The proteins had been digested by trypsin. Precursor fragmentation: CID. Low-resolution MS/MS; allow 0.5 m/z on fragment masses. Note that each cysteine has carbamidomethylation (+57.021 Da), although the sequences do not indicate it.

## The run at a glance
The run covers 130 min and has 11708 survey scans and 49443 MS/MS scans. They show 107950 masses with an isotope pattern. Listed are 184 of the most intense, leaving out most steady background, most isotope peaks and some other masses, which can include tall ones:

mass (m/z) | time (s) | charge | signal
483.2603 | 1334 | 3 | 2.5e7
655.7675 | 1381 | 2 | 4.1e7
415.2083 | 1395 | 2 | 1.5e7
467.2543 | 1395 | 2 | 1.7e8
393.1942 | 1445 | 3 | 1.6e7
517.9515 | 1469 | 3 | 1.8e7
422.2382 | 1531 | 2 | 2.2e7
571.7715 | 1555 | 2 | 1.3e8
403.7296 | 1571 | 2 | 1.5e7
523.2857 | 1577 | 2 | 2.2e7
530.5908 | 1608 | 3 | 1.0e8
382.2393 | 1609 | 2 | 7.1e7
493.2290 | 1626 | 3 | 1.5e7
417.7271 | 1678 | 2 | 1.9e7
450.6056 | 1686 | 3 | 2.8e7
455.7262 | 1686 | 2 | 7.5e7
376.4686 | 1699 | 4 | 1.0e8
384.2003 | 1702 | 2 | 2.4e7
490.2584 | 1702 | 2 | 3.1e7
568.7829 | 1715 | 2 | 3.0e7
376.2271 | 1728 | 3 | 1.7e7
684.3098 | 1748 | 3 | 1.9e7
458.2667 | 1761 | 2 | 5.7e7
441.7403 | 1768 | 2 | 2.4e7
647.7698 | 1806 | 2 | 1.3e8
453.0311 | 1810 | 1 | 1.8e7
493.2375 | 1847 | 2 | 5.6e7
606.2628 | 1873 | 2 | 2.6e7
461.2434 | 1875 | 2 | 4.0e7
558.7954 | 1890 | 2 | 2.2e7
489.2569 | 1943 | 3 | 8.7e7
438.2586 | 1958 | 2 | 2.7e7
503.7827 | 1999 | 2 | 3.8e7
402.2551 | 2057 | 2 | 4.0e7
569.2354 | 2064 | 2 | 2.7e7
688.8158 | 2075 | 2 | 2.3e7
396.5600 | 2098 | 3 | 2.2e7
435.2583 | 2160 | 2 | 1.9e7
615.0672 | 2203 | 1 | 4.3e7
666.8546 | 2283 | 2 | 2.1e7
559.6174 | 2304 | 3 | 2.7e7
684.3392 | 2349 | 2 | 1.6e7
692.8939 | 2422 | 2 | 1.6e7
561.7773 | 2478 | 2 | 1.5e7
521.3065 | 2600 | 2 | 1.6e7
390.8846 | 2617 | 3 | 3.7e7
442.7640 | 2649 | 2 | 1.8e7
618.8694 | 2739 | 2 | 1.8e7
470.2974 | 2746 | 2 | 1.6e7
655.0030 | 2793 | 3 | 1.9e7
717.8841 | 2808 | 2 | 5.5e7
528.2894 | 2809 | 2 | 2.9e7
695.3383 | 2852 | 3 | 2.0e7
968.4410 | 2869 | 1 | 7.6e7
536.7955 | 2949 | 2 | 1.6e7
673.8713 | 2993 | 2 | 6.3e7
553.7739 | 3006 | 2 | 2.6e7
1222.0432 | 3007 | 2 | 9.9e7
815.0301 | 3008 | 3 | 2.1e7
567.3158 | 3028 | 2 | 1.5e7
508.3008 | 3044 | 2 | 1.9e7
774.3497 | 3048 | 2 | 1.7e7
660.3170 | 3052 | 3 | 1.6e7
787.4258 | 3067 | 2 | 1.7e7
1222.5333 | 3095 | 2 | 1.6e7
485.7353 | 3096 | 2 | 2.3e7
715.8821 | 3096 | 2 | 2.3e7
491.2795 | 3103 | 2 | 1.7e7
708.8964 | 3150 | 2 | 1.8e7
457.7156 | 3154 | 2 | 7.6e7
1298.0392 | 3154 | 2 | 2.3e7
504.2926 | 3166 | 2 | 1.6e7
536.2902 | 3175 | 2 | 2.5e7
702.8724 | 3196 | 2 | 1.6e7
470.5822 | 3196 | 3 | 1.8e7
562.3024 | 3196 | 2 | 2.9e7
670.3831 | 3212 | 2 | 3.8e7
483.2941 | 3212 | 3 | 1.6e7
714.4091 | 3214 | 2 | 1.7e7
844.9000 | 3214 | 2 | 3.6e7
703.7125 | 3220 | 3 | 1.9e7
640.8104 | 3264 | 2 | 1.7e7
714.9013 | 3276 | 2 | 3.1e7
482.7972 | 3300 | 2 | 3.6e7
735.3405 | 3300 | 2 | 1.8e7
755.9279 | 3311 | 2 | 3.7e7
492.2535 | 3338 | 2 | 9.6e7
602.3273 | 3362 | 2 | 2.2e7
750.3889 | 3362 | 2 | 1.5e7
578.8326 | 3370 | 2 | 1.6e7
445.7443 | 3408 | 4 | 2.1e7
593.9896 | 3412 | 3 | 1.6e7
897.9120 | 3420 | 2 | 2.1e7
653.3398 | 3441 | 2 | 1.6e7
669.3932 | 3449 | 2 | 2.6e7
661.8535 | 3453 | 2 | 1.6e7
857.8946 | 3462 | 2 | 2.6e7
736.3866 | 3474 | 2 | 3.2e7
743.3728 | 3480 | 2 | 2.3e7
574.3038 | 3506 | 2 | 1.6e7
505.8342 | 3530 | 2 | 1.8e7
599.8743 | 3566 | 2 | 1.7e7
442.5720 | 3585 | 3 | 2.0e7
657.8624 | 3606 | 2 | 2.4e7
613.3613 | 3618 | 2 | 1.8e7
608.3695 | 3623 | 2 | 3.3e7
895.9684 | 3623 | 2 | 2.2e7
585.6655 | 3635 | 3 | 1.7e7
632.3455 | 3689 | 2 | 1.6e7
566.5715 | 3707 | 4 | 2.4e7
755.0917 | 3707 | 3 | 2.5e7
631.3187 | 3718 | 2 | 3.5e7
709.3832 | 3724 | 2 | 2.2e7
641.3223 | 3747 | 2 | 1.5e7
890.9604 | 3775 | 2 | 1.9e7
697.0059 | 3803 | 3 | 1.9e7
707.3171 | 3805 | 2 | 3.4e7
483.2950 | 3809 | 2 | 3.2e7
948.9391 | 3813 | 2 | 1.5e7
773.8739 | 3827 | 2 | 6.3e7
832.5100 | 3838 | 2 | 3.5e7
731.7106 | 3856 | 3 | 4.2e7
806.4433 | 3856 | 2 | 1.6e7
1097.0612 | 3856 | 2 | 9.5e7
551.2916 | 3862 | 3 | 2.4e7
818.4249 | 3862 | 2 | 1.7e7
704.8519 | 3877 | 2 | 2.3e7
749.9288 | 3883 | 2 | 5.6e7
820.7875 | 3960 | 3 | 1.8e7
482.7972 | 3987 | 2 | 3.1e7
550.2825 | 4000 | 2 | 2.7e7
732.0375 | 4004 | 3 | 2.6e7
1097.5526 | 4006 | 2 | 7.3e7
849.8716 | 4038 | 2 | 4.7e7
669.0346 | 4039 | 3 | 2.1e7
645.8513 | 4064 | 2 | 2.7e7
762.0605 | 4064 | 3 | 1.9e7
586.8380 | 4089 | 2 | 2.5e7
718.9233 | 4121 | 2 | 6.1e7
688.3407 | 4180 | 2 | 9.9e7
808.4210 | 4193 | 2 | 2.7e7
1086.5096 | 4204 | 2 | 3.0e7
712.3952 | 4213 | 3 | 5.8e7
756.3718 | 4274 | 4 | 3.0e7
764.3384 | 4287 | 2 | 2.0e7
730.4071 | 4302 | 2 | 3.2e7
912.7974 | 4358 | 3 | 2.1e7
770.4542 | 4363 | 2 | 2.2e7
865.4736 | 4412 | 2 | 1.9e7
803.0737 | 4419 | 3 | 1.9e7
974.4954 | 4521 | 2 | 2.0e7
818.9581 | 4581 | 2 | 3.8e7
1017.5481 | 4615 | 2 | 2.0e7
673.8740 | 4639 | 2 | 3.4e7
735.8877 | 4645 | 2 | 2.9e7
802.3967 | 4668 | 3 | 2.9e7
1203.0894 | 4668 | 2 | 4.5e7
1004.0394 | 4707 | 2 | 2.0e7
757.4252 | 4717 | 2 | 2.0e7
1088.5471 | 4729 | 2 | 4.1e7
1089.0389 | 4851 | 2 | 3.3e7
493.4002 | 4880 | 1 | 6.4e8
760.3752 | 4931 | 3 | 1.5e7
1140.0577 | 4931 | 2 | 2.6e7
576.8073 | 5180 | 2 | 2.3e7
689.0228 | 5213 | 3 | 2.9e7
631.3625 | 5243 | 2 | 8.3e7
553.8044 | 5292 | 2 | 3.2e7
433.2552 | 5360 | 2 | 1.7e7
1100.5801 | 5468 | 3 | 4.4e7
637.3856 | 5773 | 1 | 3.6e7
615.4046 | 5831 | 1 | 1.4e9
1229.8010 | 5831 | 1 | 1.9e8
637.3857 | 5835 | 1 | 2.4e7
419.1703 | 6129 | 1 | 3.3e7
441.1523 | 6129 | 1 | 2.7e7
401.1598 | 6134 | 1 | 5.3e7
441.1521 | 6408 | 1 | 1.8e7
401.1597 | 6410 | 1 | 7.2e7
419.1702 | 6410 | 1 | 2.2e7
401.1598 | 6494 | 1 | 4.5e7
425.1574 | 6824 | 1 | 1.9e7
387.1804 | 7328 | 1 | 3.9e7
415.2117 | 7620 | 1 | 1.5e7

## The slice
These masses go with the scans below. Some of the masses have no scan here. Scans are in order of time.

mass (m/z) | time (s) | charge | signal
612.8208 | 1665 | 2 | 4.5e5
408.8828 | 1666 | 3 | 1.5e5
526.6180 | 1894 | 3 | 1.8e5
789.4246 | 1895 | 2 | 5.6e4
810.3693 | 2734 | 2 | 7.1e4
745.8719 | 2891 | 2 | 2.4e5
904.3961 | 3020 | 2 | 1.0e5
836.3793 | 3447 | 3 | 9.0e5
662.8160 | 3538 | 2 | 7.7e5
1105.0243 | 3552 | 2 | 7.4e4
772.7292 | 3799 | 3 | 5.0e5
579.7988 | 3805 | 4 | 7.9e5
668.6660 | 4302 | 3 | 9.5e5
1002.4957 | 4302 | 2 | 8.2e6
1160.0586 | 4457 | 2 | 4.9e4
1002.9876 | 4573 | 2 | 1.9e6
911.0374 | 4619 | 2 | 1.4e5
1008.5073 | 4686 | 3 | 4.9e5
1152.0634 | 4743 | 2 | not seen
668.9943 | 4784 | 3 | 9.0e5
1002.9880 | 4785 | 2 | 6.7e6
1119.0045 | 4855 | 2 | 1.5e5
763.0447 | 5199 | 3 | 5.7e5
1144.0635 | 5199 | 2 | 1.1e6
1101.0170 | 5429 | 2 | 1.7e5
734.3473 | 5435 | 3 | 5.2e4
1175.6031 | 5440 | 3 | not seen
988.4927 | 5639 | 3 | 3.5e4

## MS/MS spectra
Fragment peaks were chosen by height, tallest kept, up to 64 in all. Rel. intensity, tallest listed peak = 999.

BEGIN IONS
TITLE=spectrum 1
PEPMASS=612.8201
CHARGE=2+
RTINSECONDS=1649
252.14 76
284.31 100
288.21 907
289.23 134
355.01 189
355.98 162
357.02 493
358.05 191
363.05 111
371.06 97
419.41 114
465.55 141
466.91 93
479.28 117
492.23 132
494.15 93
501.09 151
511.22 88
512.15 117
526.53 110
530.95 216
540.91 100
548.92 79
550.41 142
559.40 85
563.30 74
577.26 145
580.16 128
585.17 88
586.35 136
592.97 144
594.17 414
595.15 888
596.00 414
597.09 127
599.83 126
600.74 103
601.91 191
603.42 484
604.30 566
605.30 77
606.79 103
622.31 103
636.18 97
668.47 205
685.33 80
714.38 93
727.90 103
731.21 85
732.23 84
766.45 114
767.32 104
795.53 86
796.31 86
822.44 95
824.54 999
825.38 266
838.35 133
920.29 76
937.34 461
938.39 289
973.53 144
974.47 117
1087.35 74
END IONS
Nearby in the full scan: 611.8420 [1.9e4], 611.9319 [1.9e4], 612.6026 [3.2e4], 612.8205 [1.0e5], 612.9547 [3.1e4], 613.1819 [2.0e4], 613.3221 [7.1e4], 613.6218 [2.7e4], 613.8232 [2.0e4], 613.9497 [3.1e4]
Best hit: HNEIQTVDIR
ID confidence: 0.99
Peak annotations:
| m/z | ion |
|---|---|
| 288.21 | y2+ |
| 603.42 | y5+ |
| 937.34 | b8+ |
| 938.39 | b8+ isotope |
| 973.53 | y8+ |
| 586.35 | y5-NH3+ |
| 363.05 | b3-H2O+ |
| 622.31 | b5+ |
| 822.44 | b7+ |
| 494.15 | b4+ |
| 714.38 | y6-NH3+ |
| 731.21 | y6+ |
| 920.29 | b8-NH3+ |
| 252.14 | b2+ |
| 1087.35 | y9+ |

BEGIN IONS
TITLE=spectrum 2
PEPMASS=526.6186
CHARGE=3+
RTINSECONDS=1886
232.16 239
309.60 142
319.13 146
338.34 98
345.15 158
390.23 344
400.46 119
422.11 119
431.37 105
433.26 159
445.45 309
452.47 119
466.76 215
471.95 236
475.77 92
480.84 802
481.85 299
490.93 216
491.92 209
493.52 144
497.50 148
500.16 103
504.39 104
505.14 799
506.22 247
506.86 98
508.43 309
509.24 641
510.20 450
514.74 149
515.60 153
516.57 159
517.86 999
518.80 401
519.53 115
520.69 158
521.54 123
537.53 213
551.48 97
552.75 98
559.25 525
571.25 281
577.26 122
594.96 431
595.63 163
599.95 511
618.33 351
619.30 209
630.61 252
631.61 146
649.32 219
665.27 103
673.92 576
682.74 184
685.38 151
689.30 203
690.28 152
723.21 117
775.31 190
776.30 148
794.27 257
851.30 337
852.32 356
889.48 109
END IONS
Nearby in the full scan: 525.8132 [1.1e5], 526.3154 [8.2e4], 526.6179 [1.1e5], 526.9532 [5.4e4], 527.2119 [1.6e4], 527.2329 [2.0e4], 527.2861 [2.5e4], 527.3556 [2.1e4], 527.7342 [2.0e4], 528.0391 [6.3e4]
Best hit: AVAHQPVSVAIDASGR
ID confidence: 0.99
Peak annotations:
| m/z | ion |
|---|---|
| 480.84 | b10++ |
| 505.14 | y5+ |
| 673.92 | b14++ |
| 594.96 | b12++ |
| 618.33 | y6+ |
| 390.23 | y4+ |
| 445.45 | b9++ |
| 630.61 | b13++ |
| 506.22 | y5+ isotope |
| 232.16 | y2+ |
| 537.53 | b11++ |
| 689.30 | y7+ |
| 685.38 | b7-H2O+ |
| 319.13 | y3+ |
| 889.48 | b9+ |

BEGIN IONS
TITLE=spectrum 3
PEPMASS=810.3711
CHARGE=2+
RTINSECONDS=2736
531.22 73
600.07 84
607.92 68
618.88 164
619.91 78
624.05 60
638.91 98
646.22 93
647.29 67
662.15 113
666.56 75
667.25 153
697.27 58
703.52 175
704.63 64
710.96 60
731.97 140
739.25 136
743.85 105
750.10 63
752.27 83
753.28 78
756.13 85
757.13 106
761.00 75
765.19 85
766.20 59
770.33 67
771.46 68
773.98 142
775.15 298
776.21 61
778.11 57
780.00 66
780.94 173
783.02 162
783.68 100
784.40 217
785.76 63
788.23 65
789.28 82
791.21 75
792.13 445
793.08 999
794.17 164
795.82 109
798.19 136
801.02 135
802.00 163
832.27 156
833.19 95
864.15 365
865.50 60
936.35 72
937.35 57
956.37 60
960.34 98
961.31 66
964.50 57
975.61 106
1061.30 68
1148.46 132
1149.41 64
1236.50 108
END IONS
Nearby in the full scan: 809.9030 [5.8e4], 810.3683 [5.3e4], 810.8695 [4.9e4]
Best hit: DVEGASTQWDDIQR
ID confidence: 0.99
Peak annotations:
| m/z | ion |
|---|---|
| 703.52 | y12++ |
| 832.27 | y6+ |
| 1148.46 | y9+ |
| 960.34 | y7+ |
| 638.91 | y11++ |
| 833.19 | y6+ isotope |
| 646.22 | y5+ |
| 771.46 | b8-NH3+ |
| 770.33 | b8-H2O+ |
| 961.31 | y7+ isotope |
| 788.23 | b8+ |
| 1149.41 | y9+ isotope |
| 956.37 | b9-H2O+ |

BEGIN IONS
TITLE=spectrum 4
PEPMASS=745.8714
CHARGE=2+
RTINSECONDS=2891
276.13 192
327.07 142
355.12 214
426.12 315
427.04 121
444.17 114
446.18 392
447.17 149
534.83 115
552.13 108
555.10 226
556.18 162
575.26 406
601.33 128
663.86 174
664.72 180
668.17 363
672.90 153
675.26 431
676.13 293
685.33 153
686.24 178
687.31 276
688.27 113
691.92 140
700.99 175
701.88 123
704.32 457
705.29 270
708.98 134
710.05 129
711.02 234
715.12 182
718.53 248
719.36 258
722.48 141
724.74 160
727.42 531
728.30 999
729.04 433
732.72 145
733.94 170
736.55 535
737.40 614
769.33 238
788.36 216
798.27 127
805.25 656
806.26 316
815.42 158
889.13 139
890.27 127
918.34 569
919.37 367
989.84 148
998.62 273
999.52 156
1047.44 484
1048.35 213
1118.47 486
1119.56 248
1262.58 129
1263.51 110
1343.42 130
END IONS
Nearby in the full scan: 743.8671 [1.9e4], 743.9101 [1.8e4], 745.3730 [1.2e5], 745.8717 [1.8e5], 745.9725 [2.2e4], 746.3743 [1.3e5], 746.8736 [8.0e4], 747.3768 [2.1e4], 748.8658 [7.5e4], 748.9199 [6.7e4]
Best hit: EGSVAELTEEGLTR
ID confidence: 0.99
Peak annotations:
| m/z | ion |
|---|---|
| 805.25 | y7+ |
| 918.34 | y8+ |
| 736.55 | precursor-H2O++ |
| 1118.47 | y10+ |
| 1047.44 | y9+ |
| 704.32 | y6+ |
| 575.26 | y5+ |
| 446.18 | y4+ |
| 919.37 | y8+ isotope |
| 668.17 | b7-H2O+ |
| 806.26 | y7+ isotope |
| 426.12 | b5-H2O+ |
| 705.29 | y6+ isotope |
| 1119.56 | y10+ isotope |
| 769.33 | b8-H2O+ |
| 555.10 | b6-H2O+ |
| 355.12 | b4-H2O+ |
| 1048.35 | y9+ isotope |
| 276.13 | y2+ |
| 686.24 | b7+ |
| 447.17 | y4+ isotope |
| 427.04 | b5-H2O+ isotope |
| 444.17 | b5+ |

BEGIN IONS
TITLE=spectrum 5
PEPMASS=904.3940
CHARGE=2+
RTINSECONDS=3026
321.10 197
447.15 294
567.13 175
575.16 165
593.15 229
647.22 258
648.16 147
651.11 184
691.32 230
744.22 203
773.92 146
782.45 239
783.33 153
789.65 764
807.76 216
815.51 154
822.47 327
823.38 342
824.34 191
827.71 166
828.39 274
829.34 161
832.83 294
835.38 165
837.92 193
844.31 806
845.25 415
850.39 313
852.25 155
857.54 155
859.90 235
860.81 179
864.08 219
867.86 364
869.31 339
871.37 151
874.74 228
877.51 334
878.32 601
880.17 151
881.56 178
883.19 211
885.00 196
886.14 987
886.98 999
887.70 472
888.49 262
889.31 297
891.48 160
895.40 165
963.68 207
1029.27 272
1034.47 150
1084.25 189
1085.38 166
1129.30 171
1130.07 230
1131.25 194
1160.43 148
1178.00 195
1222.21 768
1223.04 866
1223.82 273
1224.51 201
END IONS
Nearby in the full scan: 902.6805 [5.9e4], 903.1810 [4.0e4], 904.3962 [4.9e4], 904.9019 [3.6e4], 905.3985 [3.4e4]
Best hit: unassigned

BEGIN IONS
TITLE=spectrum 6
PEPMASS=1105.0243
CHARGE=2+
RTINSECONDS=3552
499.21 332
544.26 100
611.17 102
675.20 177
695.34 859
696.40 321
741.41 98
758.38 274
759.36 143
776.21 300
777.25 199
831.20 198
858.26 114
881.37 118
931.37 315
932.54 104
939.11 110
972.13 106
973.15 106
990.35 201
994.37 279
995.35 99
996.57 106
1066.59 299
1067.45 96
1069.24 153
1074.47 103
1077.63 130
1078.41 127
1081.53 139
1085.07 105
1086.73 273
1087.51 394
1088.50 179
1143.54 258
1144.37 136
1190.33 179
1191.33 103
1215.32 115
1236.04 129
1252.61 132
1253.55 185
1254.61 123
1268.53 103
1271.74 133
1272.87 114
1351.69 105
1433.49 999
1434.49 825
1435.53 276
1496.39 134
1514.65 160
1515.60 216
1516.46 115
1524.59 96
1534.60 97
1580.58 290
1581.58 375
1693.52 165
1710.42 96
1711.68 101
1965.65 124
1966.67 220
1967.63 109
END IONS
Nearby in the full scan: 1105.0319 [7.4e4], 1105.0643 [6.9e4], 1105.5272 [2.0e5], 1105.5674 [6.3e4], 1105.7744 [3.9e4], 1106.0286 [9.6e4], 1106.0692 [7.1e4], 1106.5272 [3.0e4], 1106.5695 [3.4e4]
Best hit: TSQQALFPDNIYGVDSGGDPK
ID confidence: 0.90
Peak annotations:
| m/z | ion |
|---|---|
| 1433.49 | y14+ |
| 1434.49 | y14+ isotope |
| 499.21 | b5-NH3+ |
| 776.21 | b7+ |
| 1580.58 | y15+ |
| 994.37 | y10+ |
| 758.38 | b7-H2O+ |
| 831.20 | y9+ |
| 675.20 | y7+ |
| 759.36 | b7-H2O+ isotope |
| 1965.65 | b19+ |
| 1215.32 | b11+ |
| 611.17 | b6-H2O+ |
| 995.35 | y10+ isotope |
| 1534.60 | b14+ |

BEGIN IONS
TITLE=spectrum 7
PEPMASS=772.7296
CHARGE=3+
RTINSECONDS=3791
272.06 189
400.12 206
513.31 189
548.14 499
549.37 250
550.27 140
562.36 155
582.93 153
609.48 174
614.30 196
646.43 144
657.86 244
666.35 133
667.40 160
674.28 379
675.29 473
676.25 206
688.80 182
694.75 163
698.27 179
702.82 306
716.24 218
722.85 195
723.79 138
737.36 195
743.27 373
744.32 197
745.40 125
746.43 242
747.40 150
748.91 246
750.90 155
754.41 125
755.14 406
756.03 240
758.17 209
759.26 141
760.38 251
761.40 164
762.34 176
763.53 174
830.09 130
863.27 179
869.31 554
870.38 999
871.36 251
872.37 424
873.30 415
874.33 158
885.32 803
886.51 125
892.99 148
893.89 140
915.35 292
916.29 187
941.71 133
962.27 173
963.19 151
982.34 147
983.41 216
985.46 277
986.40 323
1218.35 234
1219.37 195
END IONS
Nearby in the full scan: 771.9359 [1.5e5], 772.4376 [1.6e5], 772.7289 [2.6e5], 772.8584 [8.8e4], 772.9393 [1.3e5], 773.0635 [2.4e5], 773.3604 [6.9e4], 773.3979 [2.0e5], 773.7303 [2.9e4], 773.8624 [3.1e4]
Best hit: FREDPIDETDILEETLKPR
ID confidence: 0.99
Peak annotations:
| m/z | ion |
|---|---|
| 885.32 | y15++ |
| 548.14 | b4+ |
| 872.37 | y7+ |
| 743.27 | y6+ |
| 985.46 | y8+ |
| 1218.35 | b10+ |
| 400.12 | y3+ |
| 744.32 | y6+ isotope |
| 614.30 | y5+ |
| 722.85 | b12++ or y12++ |
| 1219.37 | b10+ isotope |
| 272.06 | y2+ |
| 513.31 | y4+ |
| 666.35 | b11++ |

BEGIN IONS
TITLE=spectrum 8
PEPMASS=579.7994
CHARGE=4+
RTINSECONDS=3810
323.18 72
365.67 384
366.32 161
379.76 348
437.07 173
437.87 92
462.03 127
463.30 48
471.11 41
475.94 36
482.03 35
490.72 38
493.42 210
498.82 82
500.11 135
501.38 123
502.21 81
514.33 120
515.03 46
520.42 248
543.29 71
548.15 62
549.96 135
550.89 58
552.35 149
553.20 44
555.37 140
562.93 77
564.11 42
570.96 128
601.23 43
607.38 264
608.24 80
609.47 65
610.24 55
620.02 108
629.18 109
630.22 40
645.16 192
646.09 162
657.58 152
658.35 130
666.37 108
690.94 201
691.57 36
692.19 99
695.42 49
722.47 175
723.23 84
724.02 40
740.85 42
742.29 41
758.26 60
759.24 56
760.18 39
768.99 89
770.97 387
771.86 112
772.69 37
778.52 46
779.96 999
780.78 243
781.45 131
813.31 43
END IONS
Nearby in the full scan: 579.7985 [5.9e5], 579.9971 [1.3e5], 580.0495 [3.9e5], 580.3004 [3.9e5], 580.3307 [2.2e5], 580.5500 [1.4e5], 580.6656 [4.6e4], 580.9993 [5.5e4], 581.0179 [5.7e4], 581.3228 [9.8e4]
Best hit: FREDPIDETDILEETLKPR
ID confidence: 0.99
Peak annotations:
| m/z | ion |
|---|---|
| 779.96 | y13++ |
| 770.97 | y13-H2O++ |
| 379.76 | b6++ |
| 607.38 | y10++ |
| 645.16 | b5+ |
| 722.47 | y12++ |
| 552.35 | b9++ |
| 549.96 | y9++ |
| 666.37 | b11++ |
| 548.15 | b4+ |
| 758.26 | b6+ |

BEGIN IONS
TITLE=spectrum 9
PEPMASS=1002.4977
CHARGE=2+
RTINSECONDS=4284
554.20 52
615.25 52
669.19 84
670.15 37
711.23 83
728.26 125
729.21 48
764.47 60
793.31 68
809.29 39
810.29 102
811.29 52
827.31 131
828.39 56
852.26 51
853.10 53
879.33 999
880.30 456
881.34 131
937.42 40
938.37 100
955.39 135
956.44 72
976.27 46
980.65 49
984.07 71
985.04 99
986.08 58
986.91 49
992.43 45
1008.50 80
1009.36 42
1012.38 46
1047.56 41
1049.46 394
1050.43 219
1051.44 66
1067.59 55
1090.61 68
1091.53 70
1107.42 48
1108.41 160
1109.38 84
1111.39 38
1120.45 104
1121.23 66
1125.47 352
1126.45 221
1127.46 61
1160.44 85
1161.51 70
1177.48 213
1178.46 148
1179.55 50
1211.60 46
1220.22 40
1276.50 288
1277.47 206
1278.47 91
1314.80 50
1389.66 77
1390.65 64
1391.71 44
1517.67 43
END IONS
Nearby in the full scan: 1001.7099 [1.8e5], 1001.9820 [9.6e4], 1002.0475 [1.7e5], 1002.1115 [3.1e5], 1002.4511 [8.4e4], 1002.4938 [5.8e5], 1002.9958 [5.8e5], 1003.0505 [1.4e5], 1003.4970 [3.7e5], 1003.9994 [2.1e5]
Best hit: NGEWQIVQGLPIDEYSR
ID confidence: 0.99
Peak annotations:
| m/z | ion |
|---|---|
| 879.33 | y7+ |
| 880.30 | y7+ isotope |
| 1049.46 | y9+ |
| 1125.47 | b10+ |
| 1276.50 | y11+ |
| 1126.45 | b10+ isotope |
| 1050.43 | y9+ isotope |
| 1177.48 | y10+ |
| 1277.47 | y11+ isotope |
| 1108.41 | b10-NH3+ |
| 1178.46 | y10+ isotope |
| 955.39 | b8+ |
| 827.31 | b7+ |
| 728.26 | b6+ |
| 810.29 | b7-NH3+ |
| 938.37 | b8-NH3+ |
| 1160.44 | y10-NH3+ |
| 1109.38 | b10-NH3+ isotope |
| 669.19 | y5+ |
| 711.23 | b6-NH3+ |
| 1389.66 | y12+ |
| 956.44 | b8+ isotope |
| 1161.51 | y10-NH3+ isotope |
| 1390.65 | y12+ isotope |
| 828.39 | b7+ isotope |
| 811.29 | b7-NH3+ isotope |
| 615.25 | b5+ |
| 554.20 | y4+ |
| 729.21 | b6+ isotope |
| 1107.42 | b10-H2O+ |
| 1012.38 | b9+ |
| 992.43 | y8+ |
| 1517.67 | y13+ |
| 937.42 | b8-H2O+ |
| 809.29 | b7-H2O+ |
| 670.15 | y5+ isotope |

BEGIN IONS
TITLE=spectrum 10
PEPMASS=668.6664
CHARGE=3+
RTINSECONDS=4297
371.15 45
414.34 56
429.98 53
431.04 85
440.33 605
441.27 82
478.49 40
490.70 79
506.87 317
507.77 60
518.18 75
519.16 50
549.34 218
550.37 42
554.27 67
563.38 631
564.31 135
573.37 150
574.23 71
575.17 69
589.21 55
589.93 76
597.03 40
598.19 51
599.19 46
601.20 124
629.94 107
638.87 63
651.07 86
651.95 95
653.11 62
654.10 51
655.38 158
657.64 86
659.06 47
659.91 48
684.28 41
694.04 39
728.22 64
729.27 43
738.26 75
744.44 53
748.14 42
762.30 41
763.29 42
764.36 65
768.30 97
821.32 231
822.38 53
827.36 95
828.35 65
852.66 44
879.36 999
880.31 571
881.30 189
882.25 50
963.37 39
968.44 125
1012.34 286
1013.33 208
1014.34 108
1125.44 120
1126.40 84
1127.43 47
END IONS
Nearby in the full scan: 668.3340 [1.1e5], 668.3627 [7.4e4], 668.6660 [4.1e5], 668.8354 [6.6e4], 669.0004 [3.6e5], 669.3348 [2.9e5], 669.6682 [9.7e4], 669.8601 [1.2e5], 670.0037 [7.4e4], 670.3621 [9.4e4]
Same neutral mass as scan 9, in a different charge state and at about the same time. The peaks in common include scan 9's b6+, b7+, b9+, b10+ and y7+.
Best hit: NGEWQIVQGLPIDEYSR
ID confidence: 0.90
Peak annotations:
| m/z | ion |
|---|---|
| 879.36 | y7+ |
| 563.38 | b10++ |
| 440.33 | y7++ |
| 880.31 | y7+ isotope |
| 506.87 | b9++ |
| 1012.34 | b9+ |
| 1013.33 | b9+ isotope |
| 1125.44 | b10+ |
| 629.94 | y11-H2O++ |
| 827.36 | b7+ |
| 651.07 | y5-H2O+ |
| 1126.40 | b10+ isotope |
| 764.36 | y6-H2O+ |
| 828.35 | b7+ isotope |
| 728.22 | b6+ |
| 638.87 | y11++ |
| 589.21 | y10++ |
| 598.19 | b5-NH3+ |

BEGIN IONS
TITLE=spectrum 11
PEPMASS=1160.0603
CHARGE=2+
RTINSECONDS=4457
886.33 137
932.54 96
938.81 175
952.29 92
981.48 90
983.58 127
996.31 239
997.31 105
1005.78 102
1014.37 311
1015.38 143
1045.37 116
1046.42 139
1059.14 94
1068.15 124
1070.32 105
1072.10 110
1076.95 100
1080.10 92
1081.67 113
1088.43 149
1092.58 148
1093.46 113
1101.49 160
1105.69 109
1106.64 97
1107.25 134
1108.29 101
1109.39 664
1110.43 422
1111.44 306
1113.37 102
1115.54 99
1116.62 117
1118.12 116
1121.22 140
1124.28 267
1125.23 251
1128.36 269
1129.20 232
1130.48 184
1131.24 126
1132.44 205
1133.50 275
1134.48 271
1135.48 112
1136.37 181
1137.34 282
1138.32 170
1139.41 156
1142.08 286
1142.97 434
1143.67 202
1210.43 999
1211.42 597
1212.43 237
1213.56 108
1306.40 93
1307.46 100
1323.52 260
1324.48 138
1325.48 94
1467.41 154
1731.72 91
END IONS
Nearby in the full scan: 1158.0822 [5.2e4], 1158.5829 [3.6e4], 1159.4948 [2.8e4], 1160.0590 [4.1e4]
Best hit: LAM(+15.99)QEFM(+15.99)ILPVGASSFSEAMK
ID confidence: 0.90
Peak annotations:
| m/z | ion |
|---|---|
| 1210.43 | y12+ |
| 1109.39 | b9+ |
| 1211.42 | y12+ isotope |
| 1110.43 | b9+ isotope |
| 1014.37 | y10+ |
| 1323.52 | y13+ |
| 996.31 | b8+ |
| 1015.38 | y10+ isotope |
| 1324.48 | y13+ isotope |
| 886.33 | y8+ |
| 1113.37 | y11+ |

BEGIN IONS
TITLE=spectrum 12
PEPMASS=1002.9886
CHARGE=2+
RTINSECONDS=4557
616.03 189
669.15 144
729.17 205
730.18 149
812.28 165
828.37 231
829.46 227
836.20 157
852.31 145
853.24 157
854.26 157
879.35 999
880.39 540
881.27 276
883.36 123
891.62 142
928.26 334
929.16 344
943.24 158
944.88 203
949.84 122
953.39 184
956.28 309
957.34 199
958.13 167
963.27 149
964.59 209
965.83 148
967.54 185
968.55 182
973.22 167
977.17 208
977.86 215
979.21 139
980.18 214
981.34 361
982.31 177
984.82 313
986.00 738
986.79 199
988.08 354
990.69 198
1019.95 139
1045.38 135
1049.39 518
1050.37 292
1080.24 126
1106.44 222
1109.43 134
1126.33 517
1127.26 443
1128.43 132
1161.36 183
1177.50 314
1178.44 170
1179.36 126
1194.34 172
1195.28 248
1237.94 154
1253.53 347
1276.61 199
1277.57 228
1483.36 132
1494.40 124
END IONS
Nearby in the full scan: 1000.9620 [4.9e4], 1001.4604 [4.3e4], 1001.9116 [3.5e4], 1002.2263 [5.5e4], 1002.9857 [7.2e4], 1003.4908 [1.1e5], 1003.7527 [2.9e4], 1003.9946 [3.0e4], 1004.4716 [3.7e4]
Relative to scan 9, the neutral mass is about 0.98 Da heavier. The peaks in common include scan 9's y5+, y7+, y9+, y10+ and y11+.
Best hit: N(+0.98)GEWQIVQGLPIDEYSR
ID confidence: 0.60
Not ruled out: other 0.40
Peak annotations:
| m/z | ion |
|---|---|
| 879.35 | y7+ |
| 880.39 | y7+ isotope |
| 1049.39 | y9+ |
| 1126.33 | b10+ |
| 1127.26 | b10+ isotope |
| 1177.50 | y10+ |
| 956.28 | b8+ |
| 1050.37 | y9+ isotope |
| 828.37 | b7+ |
| 729.17 | b6+ |
| 1276.61 | y11+ |
| 957.34 | b8+ isotope |
| 616.03 | b5+ |
| 1178.44 | y10+ isotope |
| 852.31 | y14++ |
| 669.15 | y5+ |
| 1109.43 | b10-NH3+ |

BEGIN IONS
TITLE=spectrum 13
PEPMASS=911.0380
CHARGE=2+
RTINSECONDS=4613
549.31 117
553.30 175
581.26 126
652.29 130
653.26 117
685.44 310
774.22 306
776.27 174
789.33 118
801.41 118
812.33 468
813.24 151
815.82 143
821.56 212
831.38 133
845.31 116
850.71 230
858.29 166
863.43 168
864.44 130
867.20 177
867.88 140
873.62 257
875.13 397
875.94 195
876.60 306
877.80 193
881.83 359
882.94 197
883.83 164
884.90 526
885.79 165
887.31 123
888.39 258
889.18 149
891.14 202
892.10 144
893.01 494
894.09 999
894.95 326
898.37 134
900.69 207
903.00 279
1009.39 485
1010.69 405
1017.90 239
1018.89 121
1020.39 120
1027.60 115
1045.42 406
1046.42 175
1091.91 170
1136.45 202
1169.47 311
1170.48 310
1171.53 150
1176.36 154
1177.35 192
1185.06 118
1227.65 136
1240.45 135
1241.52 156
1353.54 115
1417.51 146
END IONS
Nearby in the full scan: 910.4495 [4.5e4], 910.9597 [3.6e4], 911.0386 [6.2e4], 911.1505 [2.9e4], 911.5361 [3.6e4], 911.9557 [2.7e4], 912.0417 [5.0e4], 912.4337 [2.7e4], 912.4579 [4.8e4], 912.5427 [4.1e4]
Best hit: VVLGVLACPNLPLASIGK
ID confidence: 0.90
Peak annotations:
| m/z | ion |
|---|---|
| 1009.39 | y10+ |
| 812.33 | b8+ |
| 1169.47 | y11+ |
| 685.44 | y7+ |
| 1136.45 | b11+ |
| 553.30 | a6+ |
| 813.24 | b8+ isotope |
| 1417.51 | b14+ |
| 1240.45 | y12+ |
| 652.29 | b7+ |
| 581.26 | b6+ |
| 1353.54 | y13+ |

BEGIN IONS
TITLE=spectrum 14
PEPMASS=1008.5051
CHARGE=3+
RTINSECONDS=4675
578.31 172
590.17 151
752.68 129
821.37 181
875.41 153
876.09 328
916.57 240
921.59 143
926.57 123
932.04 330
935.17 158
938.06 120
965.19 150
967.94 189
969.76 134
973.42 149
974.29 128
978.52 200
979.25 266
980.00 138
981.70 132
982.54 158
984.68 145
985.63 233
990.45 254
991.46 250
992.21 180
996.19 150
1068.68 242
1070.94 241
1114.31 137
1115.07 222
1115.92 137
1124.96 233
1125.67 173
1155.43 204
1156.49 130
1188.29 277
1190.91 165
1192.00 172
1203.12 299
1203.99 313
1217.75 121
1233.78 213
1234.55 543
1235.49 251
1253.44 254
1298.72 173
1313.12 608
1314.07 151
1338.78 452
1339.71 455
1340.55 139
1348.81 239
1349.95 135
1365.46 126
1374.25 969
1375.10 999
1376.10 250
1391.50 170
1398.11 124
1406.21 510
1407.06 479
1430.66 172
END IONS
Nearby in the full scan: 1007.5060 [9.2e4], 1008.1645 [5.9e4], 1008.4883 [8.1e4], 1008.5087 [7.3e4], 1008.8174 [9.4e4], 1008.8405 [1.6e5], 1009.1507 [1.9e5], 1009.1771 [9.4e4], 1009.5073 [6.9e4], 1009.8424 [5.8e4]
Best hit: YLAGDEFSLADLSHLPNSQYLVGGTEVK
ID confidence: 0.99
Peak annotations:
| m/z | ion |
|---|---|
| 1374.25 | y26++ |
| 1338.78 | y25++ |
| 1188.29 | y22++ |
| 979.25 | y18++ |
| 1070.94 | y20++ |
| 1115.07 | y21++ |
| 821.37 | y15++ |
| 590.17 | y6+ |
| 921.59 | y17++ |
| 1217.75 | b22++ |

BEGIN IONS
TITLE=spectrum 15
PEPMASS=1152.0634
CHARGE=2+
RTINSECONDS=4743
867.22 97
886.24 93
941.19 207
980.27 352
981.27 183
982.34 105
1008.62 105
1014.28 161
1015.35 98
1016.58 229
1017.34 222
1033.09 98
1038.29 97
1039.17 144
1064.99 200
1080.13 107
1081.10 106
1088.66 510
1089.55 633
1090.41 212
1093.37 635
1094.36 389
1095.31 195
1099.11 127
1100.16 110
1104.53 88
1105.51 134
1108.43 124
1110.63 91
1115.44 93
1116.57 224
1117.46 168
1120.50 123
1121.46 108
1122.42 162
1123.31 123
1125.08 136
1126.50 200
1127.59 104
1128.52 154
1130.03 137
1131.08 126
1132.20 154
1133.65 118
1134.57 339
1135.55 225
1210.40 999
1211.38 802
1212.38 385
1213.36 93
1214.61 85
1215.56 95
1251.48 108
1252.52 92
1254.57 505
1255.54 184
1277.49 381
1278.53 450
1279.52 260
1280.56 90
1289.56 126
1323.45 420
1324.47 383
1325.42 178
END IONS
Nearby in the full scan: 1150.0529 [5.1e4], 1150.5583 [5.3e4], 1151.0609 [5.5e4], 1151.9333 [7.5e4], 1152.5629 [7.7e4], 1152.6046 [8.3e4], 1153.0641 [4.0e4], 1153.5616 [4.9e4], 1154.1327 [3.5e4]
Relative to scan 11, the neutral mass is about 15.99 Da lighter. The peaks in common include that scan's y8+, y10+, y12+ and y13+. Moved by the same mass: that scan's b8+ to 980.27, b9+ to 1093.37.
Best hit: LAMQEFM(+15.99)ILPVGASSFSEAMK
ID confidence: 0.55
Not ruled out: LAM(+15.99)QEFMILPVGASSFSEAMK 0.35
The site of the modification is ambiguous.
Peak annotations, assuming the first:
| m/z | ion |
|---|---|
| 1210.40 | y12+ |
| 1211.38 | y12+ isotope |
| 1093.37 | b9+ |
| 1323.45 | y13+ |
| 1094.36 | b9+ isotope |
| 1324.47 | y13+ isotope |
| 980.27 | b8+ |
| 981.27 | b8+ isotope |
| 1014.28 | y10+ |
| 1289.56 | b11+ |
| 1015.35 | y10+ isotope |
| 867.22 | b7+ |
| 886.24 | y8+ |

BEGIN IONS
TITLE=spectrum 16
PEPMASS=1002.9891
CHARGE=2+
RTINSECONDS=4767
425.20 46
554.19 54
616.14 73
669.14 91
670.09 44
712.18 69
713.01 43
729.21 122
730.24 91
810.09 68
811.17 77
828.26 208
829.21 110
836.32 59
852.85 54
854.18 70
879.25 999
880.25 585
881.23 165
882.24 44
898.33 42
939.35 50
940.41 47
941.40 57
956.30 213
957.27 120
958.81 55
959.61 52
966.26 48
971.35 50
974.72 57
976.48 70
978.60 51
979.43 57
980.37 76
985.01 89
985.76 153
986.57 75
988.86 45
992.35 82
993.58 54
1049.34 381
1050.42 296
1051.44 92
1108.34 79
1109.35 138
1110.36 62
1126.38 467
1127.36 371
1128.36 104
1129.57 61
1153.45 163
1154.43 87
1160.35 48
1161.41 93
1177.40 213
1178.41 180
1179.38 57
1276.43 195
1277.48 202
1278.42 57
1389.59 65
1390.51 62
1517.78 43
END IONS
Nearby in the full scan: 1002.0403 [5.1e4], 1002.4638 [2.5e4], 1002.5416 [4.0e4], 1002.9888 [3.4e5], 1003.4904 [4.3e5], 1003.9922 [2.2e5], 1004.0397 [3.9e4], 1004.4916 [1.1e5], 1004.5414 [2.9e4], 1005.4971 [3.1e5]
Against scan 9, this peptide measures about 0.98 Da heavier. Recurring here: that scan's y5+, y7+, y8+, y9+, y10+, y11+, y12+ and y13+.
Best hit: N(+0.98)GEWQIVQGLPIDEYSR
ID confidence: 0.80
Not ruled out: NGEWQ(+0.98)IVQGLPIDEYSR 0.05; other 0.15
The site of the modification is ambiguous.
Peak annotations, assuming the first:
| m/z | ion |
|---|---|
| 879.25 | y7+ |
| 880.25 | y7+ isotope |
| 1126.38 | b10+ |
| 1049.34 | y9+ |
| 1127.36 | b10+ isotope |
| 1050.42 | y9+ isotope |
| 1177.40 | y10+ |
| 956.30 | b8+ |
| 828.26 | b7+ |
| 1276.43 | y11+ |
| 1178.41 | y10+ isotope |
| 1109.35 | b10-NH3+ |
| 729.21 | b6+ |
| 957.27 | b8+ isotope |
| 829.21 | b7+ isotope |
| 669.14 | y5+ |
| 992.35 | y8+ |
| 1108.34 | b10-H2O+ |
| 811.17 | b7-NH3+ |
| 616.14 | b5+ |
| 712.18 | b6-NH3+ |
| 1389.59 | y12+ |
| 1390.51 | y12+ isotope |
| 1110.36 | b10-NH3+ isotope |
| 554.19 | y4+ |
| 939.35 | b8-NH3+ |
| 1160.35 | y10-NH3+ |
| 425.20 | y3+ |
| 670.09 | y5+ isotope |
| 1517.78 | y13+ |

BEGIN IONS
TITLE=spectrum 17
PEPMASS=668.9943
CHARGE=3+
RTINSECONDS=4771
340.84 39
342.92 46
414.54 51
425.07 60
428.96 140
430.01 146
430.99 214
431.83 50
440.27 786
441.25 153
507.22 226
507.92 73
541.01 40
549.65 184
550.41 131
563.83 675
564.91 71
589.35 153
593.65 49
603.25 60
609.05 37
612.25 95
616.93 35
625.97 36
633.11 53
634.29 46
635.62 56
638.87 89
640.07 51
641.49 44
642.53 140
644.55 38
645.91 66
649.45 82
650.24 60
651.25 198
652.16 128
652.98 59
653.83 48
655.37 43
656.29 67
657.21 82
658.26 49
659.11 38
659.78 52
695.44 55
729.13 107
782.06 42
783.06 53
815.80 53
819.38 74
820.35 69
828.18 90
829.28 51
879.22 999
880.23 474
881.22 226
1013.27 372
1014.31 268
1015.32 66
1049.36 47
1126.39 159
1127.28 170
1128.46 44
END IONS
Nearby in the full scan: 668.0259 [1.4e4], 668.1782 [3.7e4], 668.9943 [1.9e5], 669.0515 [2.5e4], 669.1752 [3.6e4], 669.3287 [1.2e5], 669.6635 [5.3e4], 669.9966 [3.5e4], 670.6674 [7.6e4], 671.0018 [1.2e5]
Relative to scan 10, this peptide measures about 0.98 Da heavier. Shared peaks include scan 10's b9++, b10++, y7+, y7++, y10++ and y11++.
Best hit: N(+0.98)GEWQIVQGLPIDEYSR
ID confidence: 0.85
Not ruled out: NGEWQ(+0.98)IVQGLPIDEYSR 0.10
The site of the modification is ambiguous.
Peak annotations, assuming the first:
| m/z | ion |
|---|---|
| 879.22 | y7+ |
| 440.27 | y7++ |
| 563.83 | b10++ |
| 880.23 | y7+ isotope |
| 1013.27 | b9+ |
| 1014.31 | b9+ isotope |
| 507.22 | b9++ |
| 1126.39 | b10+ |
| 589.35 | y10++ |
| 729.13 | b6+ |
| 612.25 | b11++ |
| 828.18 | b7+ |
| 638.87 | y11++ |
| 425.07 | y3+ |
| 695.44 | y12++ |
| 829.28 | b7+ isotope |
| 1049.36 | y9+ |

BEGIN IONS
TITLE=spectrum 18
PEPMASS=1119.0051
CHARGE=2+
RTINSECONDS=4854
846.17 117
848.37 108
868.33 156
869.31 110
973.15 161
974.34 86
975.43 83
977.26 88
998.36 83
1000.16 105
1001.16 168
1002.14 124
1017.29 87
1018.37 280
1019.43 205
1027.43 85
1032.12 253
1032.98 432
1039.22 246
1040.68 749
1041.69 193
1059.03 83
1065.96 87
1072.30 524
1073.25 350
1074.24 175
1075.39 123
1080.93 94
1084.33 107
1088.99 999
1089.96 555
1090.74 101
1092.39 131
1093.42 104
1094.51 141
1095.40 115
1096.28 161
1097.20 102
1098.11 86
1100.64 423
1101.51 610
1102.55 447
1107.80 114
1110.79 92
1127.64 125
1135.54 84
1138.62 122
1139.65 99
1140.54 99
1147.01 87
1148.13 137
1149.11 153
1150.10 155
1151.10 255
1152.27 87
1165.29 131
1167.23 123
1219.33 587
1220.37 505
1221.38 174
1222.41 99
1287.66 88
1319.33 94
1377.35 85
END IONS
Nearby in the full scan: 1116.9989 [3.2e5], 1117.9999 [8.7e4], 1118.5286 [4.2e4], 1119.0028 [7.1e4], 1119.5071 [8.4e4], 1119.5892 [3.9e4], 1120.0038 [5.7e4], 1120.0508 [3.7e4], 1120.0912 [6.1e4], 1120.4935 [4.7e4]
Best hit: INNMDVTMVFPEPWCMPR
ID confidence: 0.60
Not ruled out: other 0.40
Peak annotations:
| m/z | ion |
|---|---|
| 1219.33 | y9+ |
| 1072.30 | y8+ |
| 1220.37 | y9+ isotope |
| 1073.25 | y8+ isotope |
| 1018.37 | b9+ |
| 1019.43 | b9+ isotope |
| 1165.29 | b10+ |
| 846.17 | y6+ |

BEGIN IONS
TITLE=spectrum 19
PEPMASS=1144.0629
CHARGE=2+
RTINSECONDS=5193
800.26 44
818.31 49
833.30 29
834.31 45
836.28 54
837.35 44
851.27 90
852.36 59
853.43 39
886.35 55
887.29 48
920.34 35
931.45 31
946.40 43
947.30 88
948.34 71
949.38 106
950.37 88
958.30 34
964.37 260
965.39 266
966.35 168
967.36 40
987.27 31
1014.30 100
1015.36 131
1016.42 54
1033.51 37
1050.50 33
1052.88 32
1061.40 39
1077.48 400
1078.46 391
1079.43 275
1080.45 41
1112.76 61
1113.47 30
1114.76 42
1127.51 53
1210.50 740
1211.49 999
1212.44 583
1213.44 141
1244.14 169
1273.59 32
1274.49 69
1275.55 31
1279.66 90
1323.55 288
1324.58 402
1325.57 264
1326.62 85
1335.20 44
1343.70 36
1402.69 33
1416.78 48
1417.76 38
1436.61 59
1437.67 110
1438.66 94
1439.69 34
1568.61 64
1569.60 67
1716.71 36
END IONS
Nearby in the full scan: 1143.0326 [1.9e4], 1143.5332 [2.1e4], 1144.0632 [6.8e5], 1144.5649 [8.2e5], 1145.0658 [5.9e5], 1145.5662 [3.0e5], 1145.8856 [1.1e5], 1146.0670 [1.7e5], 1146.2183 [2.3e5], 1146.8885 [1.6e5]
Against scan 11, the neutral mass is about 31.99 Da lighter. Shared peaks include scan 11's y8+, y10+, y11+, y12+ and y13+. Moved by the same mass: that scan's b8+ to 964.37, b9+ to 1077.48.
Best hit: LAMQEFMILPVGASSFSEAMK
ID confidence: 0.90
Peak annotations:
| m/z | ion |
|---|---|
| 1210.50 | y12+ |
| 1077.48 | b9+ |
| 1323.55 | y13+ |
| 964.37 | b8+ |
| 1014.30 | y10+ |
| 851.27 | b7+ |
| 947.30 | b8-NH3+ |
| 852.36 | b7+ isotope |
| 1436.61 | y14+ |
| 886.35 | y8+ |
| 834.31 | b7-NH3+ |
| 946.40 | b8-H2O+ |
| 1273.59 | b11+ |
| 1113.47 | y11+ |
| 833.30 | b7-H2O+ |

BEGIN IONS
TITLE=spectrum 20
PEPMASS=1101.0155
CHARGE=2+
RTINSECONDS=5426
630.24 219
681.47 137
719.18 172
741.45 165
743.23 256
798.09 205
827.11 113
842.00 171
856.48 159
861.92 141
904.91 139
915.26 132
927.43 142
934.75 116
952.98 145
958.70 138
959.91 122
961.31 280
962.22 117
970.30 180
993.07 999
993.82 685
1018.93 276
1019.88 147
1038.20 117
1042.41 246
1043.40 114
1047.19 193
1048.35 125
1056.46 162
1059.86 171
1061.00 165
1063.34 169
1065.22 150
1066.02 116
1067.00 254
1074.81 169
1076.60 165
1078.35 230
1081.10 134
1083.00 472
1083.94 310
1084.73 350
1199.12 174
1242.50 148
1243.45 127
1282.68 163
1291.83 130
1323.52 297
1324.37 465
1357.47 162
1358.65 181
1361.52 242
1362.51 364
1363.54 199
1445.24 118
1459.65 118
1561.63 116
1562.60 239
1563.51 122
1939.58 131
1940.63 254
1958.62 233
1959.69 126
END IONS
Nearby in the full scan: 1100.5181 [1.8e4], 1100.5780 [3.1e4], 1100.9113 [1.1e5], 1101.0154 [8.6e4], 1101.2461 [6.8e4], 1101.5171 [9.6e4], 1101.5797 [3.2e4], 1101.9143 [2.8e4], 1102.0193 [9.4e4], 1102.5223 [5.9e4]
Best hit: MSNFCGFDSLDALIDATVPK
ID confidence: 0.90
Peak annotations:
| m/z | ion |
|---|---|
| 743.23 | y7+ |
| 1940.63 | b18-NH3+ |
| 1042.41 | y10+ |
| 630.24 | y6+ |
| 1357.47 | y13+ |
| 856.48 | y8+ |
| 1242.50 | y12+ |
| 927.43 | y9+ |
| 1243.45 | y12+ isotope |
| 934.75 | y17++ |
| 1561.63 | y15+ |
| 1043.40 | y10+ isotope |
| 827.11 | b7-NH3+ |

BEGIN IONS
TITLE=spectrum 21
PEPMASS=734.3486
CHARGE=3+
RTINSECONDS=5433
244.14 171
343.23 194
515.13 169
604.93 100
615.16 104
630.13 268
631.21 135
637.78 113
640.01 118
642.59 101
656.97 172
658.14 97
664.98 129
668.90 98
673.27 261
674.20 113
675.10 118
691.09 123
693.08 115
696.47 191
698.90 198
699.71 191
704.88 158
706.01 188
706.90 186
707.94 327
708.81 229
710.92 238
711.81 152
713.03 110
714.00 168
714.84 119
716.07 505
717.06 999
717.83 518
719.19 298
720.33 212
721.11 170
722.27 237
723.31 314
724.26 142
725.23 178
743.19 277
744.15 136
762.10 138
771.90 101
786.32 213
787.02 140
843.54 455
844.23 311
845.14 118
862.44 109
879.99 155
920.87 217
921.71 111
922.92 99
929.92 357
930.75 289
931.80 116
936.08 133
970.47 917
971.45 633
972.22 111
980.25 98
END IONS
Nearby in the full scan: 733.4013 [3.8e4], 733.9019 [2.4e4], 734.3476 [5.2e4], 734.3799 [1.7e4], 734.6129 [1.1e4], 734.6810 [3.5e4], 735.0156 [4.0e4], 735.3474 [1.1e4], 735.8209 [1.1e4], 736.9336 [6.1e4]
Best hit: MSNFCGFDSLDALIDATVPK
ID confidence: 0.90
Peak annotations:
| m/z | ion |
|---|---|
| 970.47 | b18-H2O++ |
| 843.54 | b15++ |
| 929.92 | b17++ |
| 844.23 | b7+ |
| 743.19 | y7+ |
| 630.13 | y6+ |
| 673.27 | b12++ |
| 786.32 | b14++ |
| 343.23 | y3+ |
| 244.14 | y2+ |
| 515.13 | y5+ |
| 744.15 | y7+ isotope |
| 631.21 | y6+ isotope |
| 640.01 | b5+ |
| 845.14 | b7+ isotope |
| 637.78 | b11++ |

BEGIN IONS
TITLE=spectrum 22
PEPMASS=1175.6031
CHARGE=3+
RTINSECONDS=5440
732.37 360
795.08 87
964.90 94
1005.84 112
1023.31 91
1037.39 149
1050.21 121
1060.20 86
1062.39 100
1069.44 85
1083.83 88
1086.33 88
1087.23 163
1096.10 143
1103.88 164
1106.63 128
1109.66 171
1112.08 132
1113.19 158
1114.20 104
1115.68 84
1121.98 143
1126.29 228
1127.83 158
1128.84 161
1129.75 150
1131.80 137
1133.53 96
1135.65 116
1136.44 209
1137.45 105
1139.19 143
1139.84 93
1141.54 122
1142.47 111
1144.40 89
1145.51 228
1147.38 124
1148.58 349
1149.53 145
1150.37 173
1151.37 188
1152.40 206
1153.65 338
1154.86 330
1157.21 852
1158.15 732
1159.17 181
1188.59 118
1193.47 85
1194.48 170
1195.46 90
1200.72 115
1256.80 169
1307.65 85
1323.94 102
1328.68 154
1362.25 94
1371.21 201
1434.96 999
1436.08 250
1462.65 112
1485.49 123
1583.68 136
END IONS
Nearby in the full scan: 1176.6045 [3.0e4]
Best hit: EEVNAIGAEVLEFISDCGKPTAPAPAAIVACVPK as its M+1 isotope
ID confidence: 0.40
Not ruled out: other 0.60
Peak annotations:
| m/z | ion |
|---|---|
| 1434.96 | y28++ |
| 1157.21 | b22-H2O++ |
| 732.37 | y15++ |
| 1256.80 | y24++ |
| 1583.68 | y31++ or b15-H2O+ |
| 1135.65 | y22++ |
| 1462.65 | y15+ |
| 1005.84 | y20++ |
| 1062.39 | y21++ |

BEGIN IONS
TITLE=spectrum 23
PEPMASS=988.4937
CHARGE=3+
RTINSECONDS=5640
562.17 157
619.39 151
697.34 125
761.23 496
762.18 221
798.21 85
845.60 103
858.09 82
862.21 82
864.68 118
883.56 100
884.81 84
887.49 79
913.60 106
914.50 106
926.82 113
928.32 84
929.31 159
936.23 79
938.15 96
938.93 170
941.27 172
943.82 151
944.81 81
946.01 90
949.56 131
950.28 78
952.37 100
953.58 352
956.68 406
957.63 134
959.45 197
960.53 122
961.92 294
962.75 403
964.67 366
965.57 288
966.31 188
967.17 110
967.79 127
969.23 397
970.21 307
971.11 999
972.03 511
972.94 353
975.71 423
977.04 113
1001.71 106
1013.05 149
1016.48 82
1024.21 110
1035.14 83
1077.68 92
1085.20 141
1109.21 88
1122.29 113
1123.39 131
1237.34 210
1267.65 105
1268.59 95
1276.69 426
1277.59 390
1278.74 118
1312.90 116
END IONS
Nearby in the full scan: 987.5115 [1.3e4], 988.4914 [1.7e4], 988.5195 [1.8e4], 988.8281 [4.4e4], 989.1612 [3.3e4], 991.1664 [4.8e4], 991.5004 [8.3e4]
Best hit: NLLAPSTPFFFNTLYDPYTPGADFVR
ID confidence: 0.90
Peak annotations:
| m/z | ion |
|---|---|
| 761.23 | y7+ |
| 1276.69 | y22++ |
| 762.18 | y7+ isotope |
| 1237.34 | y11+ |
| 941.27 | b9+ |
| 1085.20 | y18++ |
| 697.34 | b7+ |
| 864.68 | y15++ |
| 1122.29 | y10+ |
| 938.15 | y16++ |
| 862.21 | y8+ |

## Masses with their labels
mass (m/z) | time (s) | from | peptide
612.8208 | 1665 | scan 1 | HNEIQTVDIR
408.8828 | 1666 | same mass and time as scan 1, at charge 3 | HNEIQTVDIR
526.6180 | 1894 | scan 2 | AVAHQPVSVAIDASGR
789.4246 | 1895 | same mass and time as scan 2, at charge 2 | AVAHQPVSVAIDASGR
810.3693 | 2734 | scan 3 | DVEGASTQWDDIQR
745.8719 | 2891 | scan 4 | EGSVAELTEEGLTR
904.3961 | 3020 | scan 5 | not assigned
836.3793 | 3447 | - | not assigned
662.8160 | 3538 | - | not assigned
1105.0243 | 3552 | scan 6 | TSQQALFPDNIYGVDSGGDPK
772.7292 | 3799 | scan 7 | FREDPIDETDILEETLKPR
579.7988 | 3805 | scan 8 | FREDPIDETDILEETLKPR
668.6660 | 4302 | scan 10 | NGEWQIVQGLPIDEYSR
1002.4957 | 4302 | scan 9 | NGEWQIVQGLPIDEYSR
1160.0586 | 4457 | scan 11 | LAM(+15.99)QEFM(+15.99)ILPVGASSFSEAMK
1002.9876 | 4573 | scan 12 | N(+0.98)GEWQIVQGLPIDEYSR (uncertain)
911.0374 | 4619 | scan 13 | VVLGVLACPNLPLASIGK
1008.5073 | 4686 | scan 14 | YLAGDEFSLADLSHLPNSQYLVGGTEVK
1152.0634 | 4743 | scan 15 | LAMQEFM(+15.99)ILPVGASSFSEAMK (site uncertain)
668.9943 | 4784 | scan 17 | N(+0.98)GEWQIVQGLPIDEYSR (site uncertain)
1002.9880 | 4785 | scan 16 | N(+0.98)GEWQIVQGLPIDEYSR (site uncertain)
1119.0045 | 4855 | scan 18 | INNMDVTMVFPEPWCMPR (uncertain)
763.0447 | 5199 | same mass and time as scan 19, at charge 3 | LAMQEFMILPVGASSFSEAMK
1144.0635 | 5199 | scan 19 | LAMQEFMILPVGASSFSEAMK
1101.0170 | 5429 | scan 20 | MSNFCGFDSLDALIDATVPK
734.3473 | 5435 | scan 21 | MSNFCGFDSLDALIDATVPK
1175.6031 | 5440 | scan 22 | EEVNAIGAEVLEFISDCGKPTAPAPAAIVACVPK as its M+1 isotope (only a guess)
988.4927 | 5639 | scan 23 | NLLAPSTPFFFNTLYDPYTPGADFVR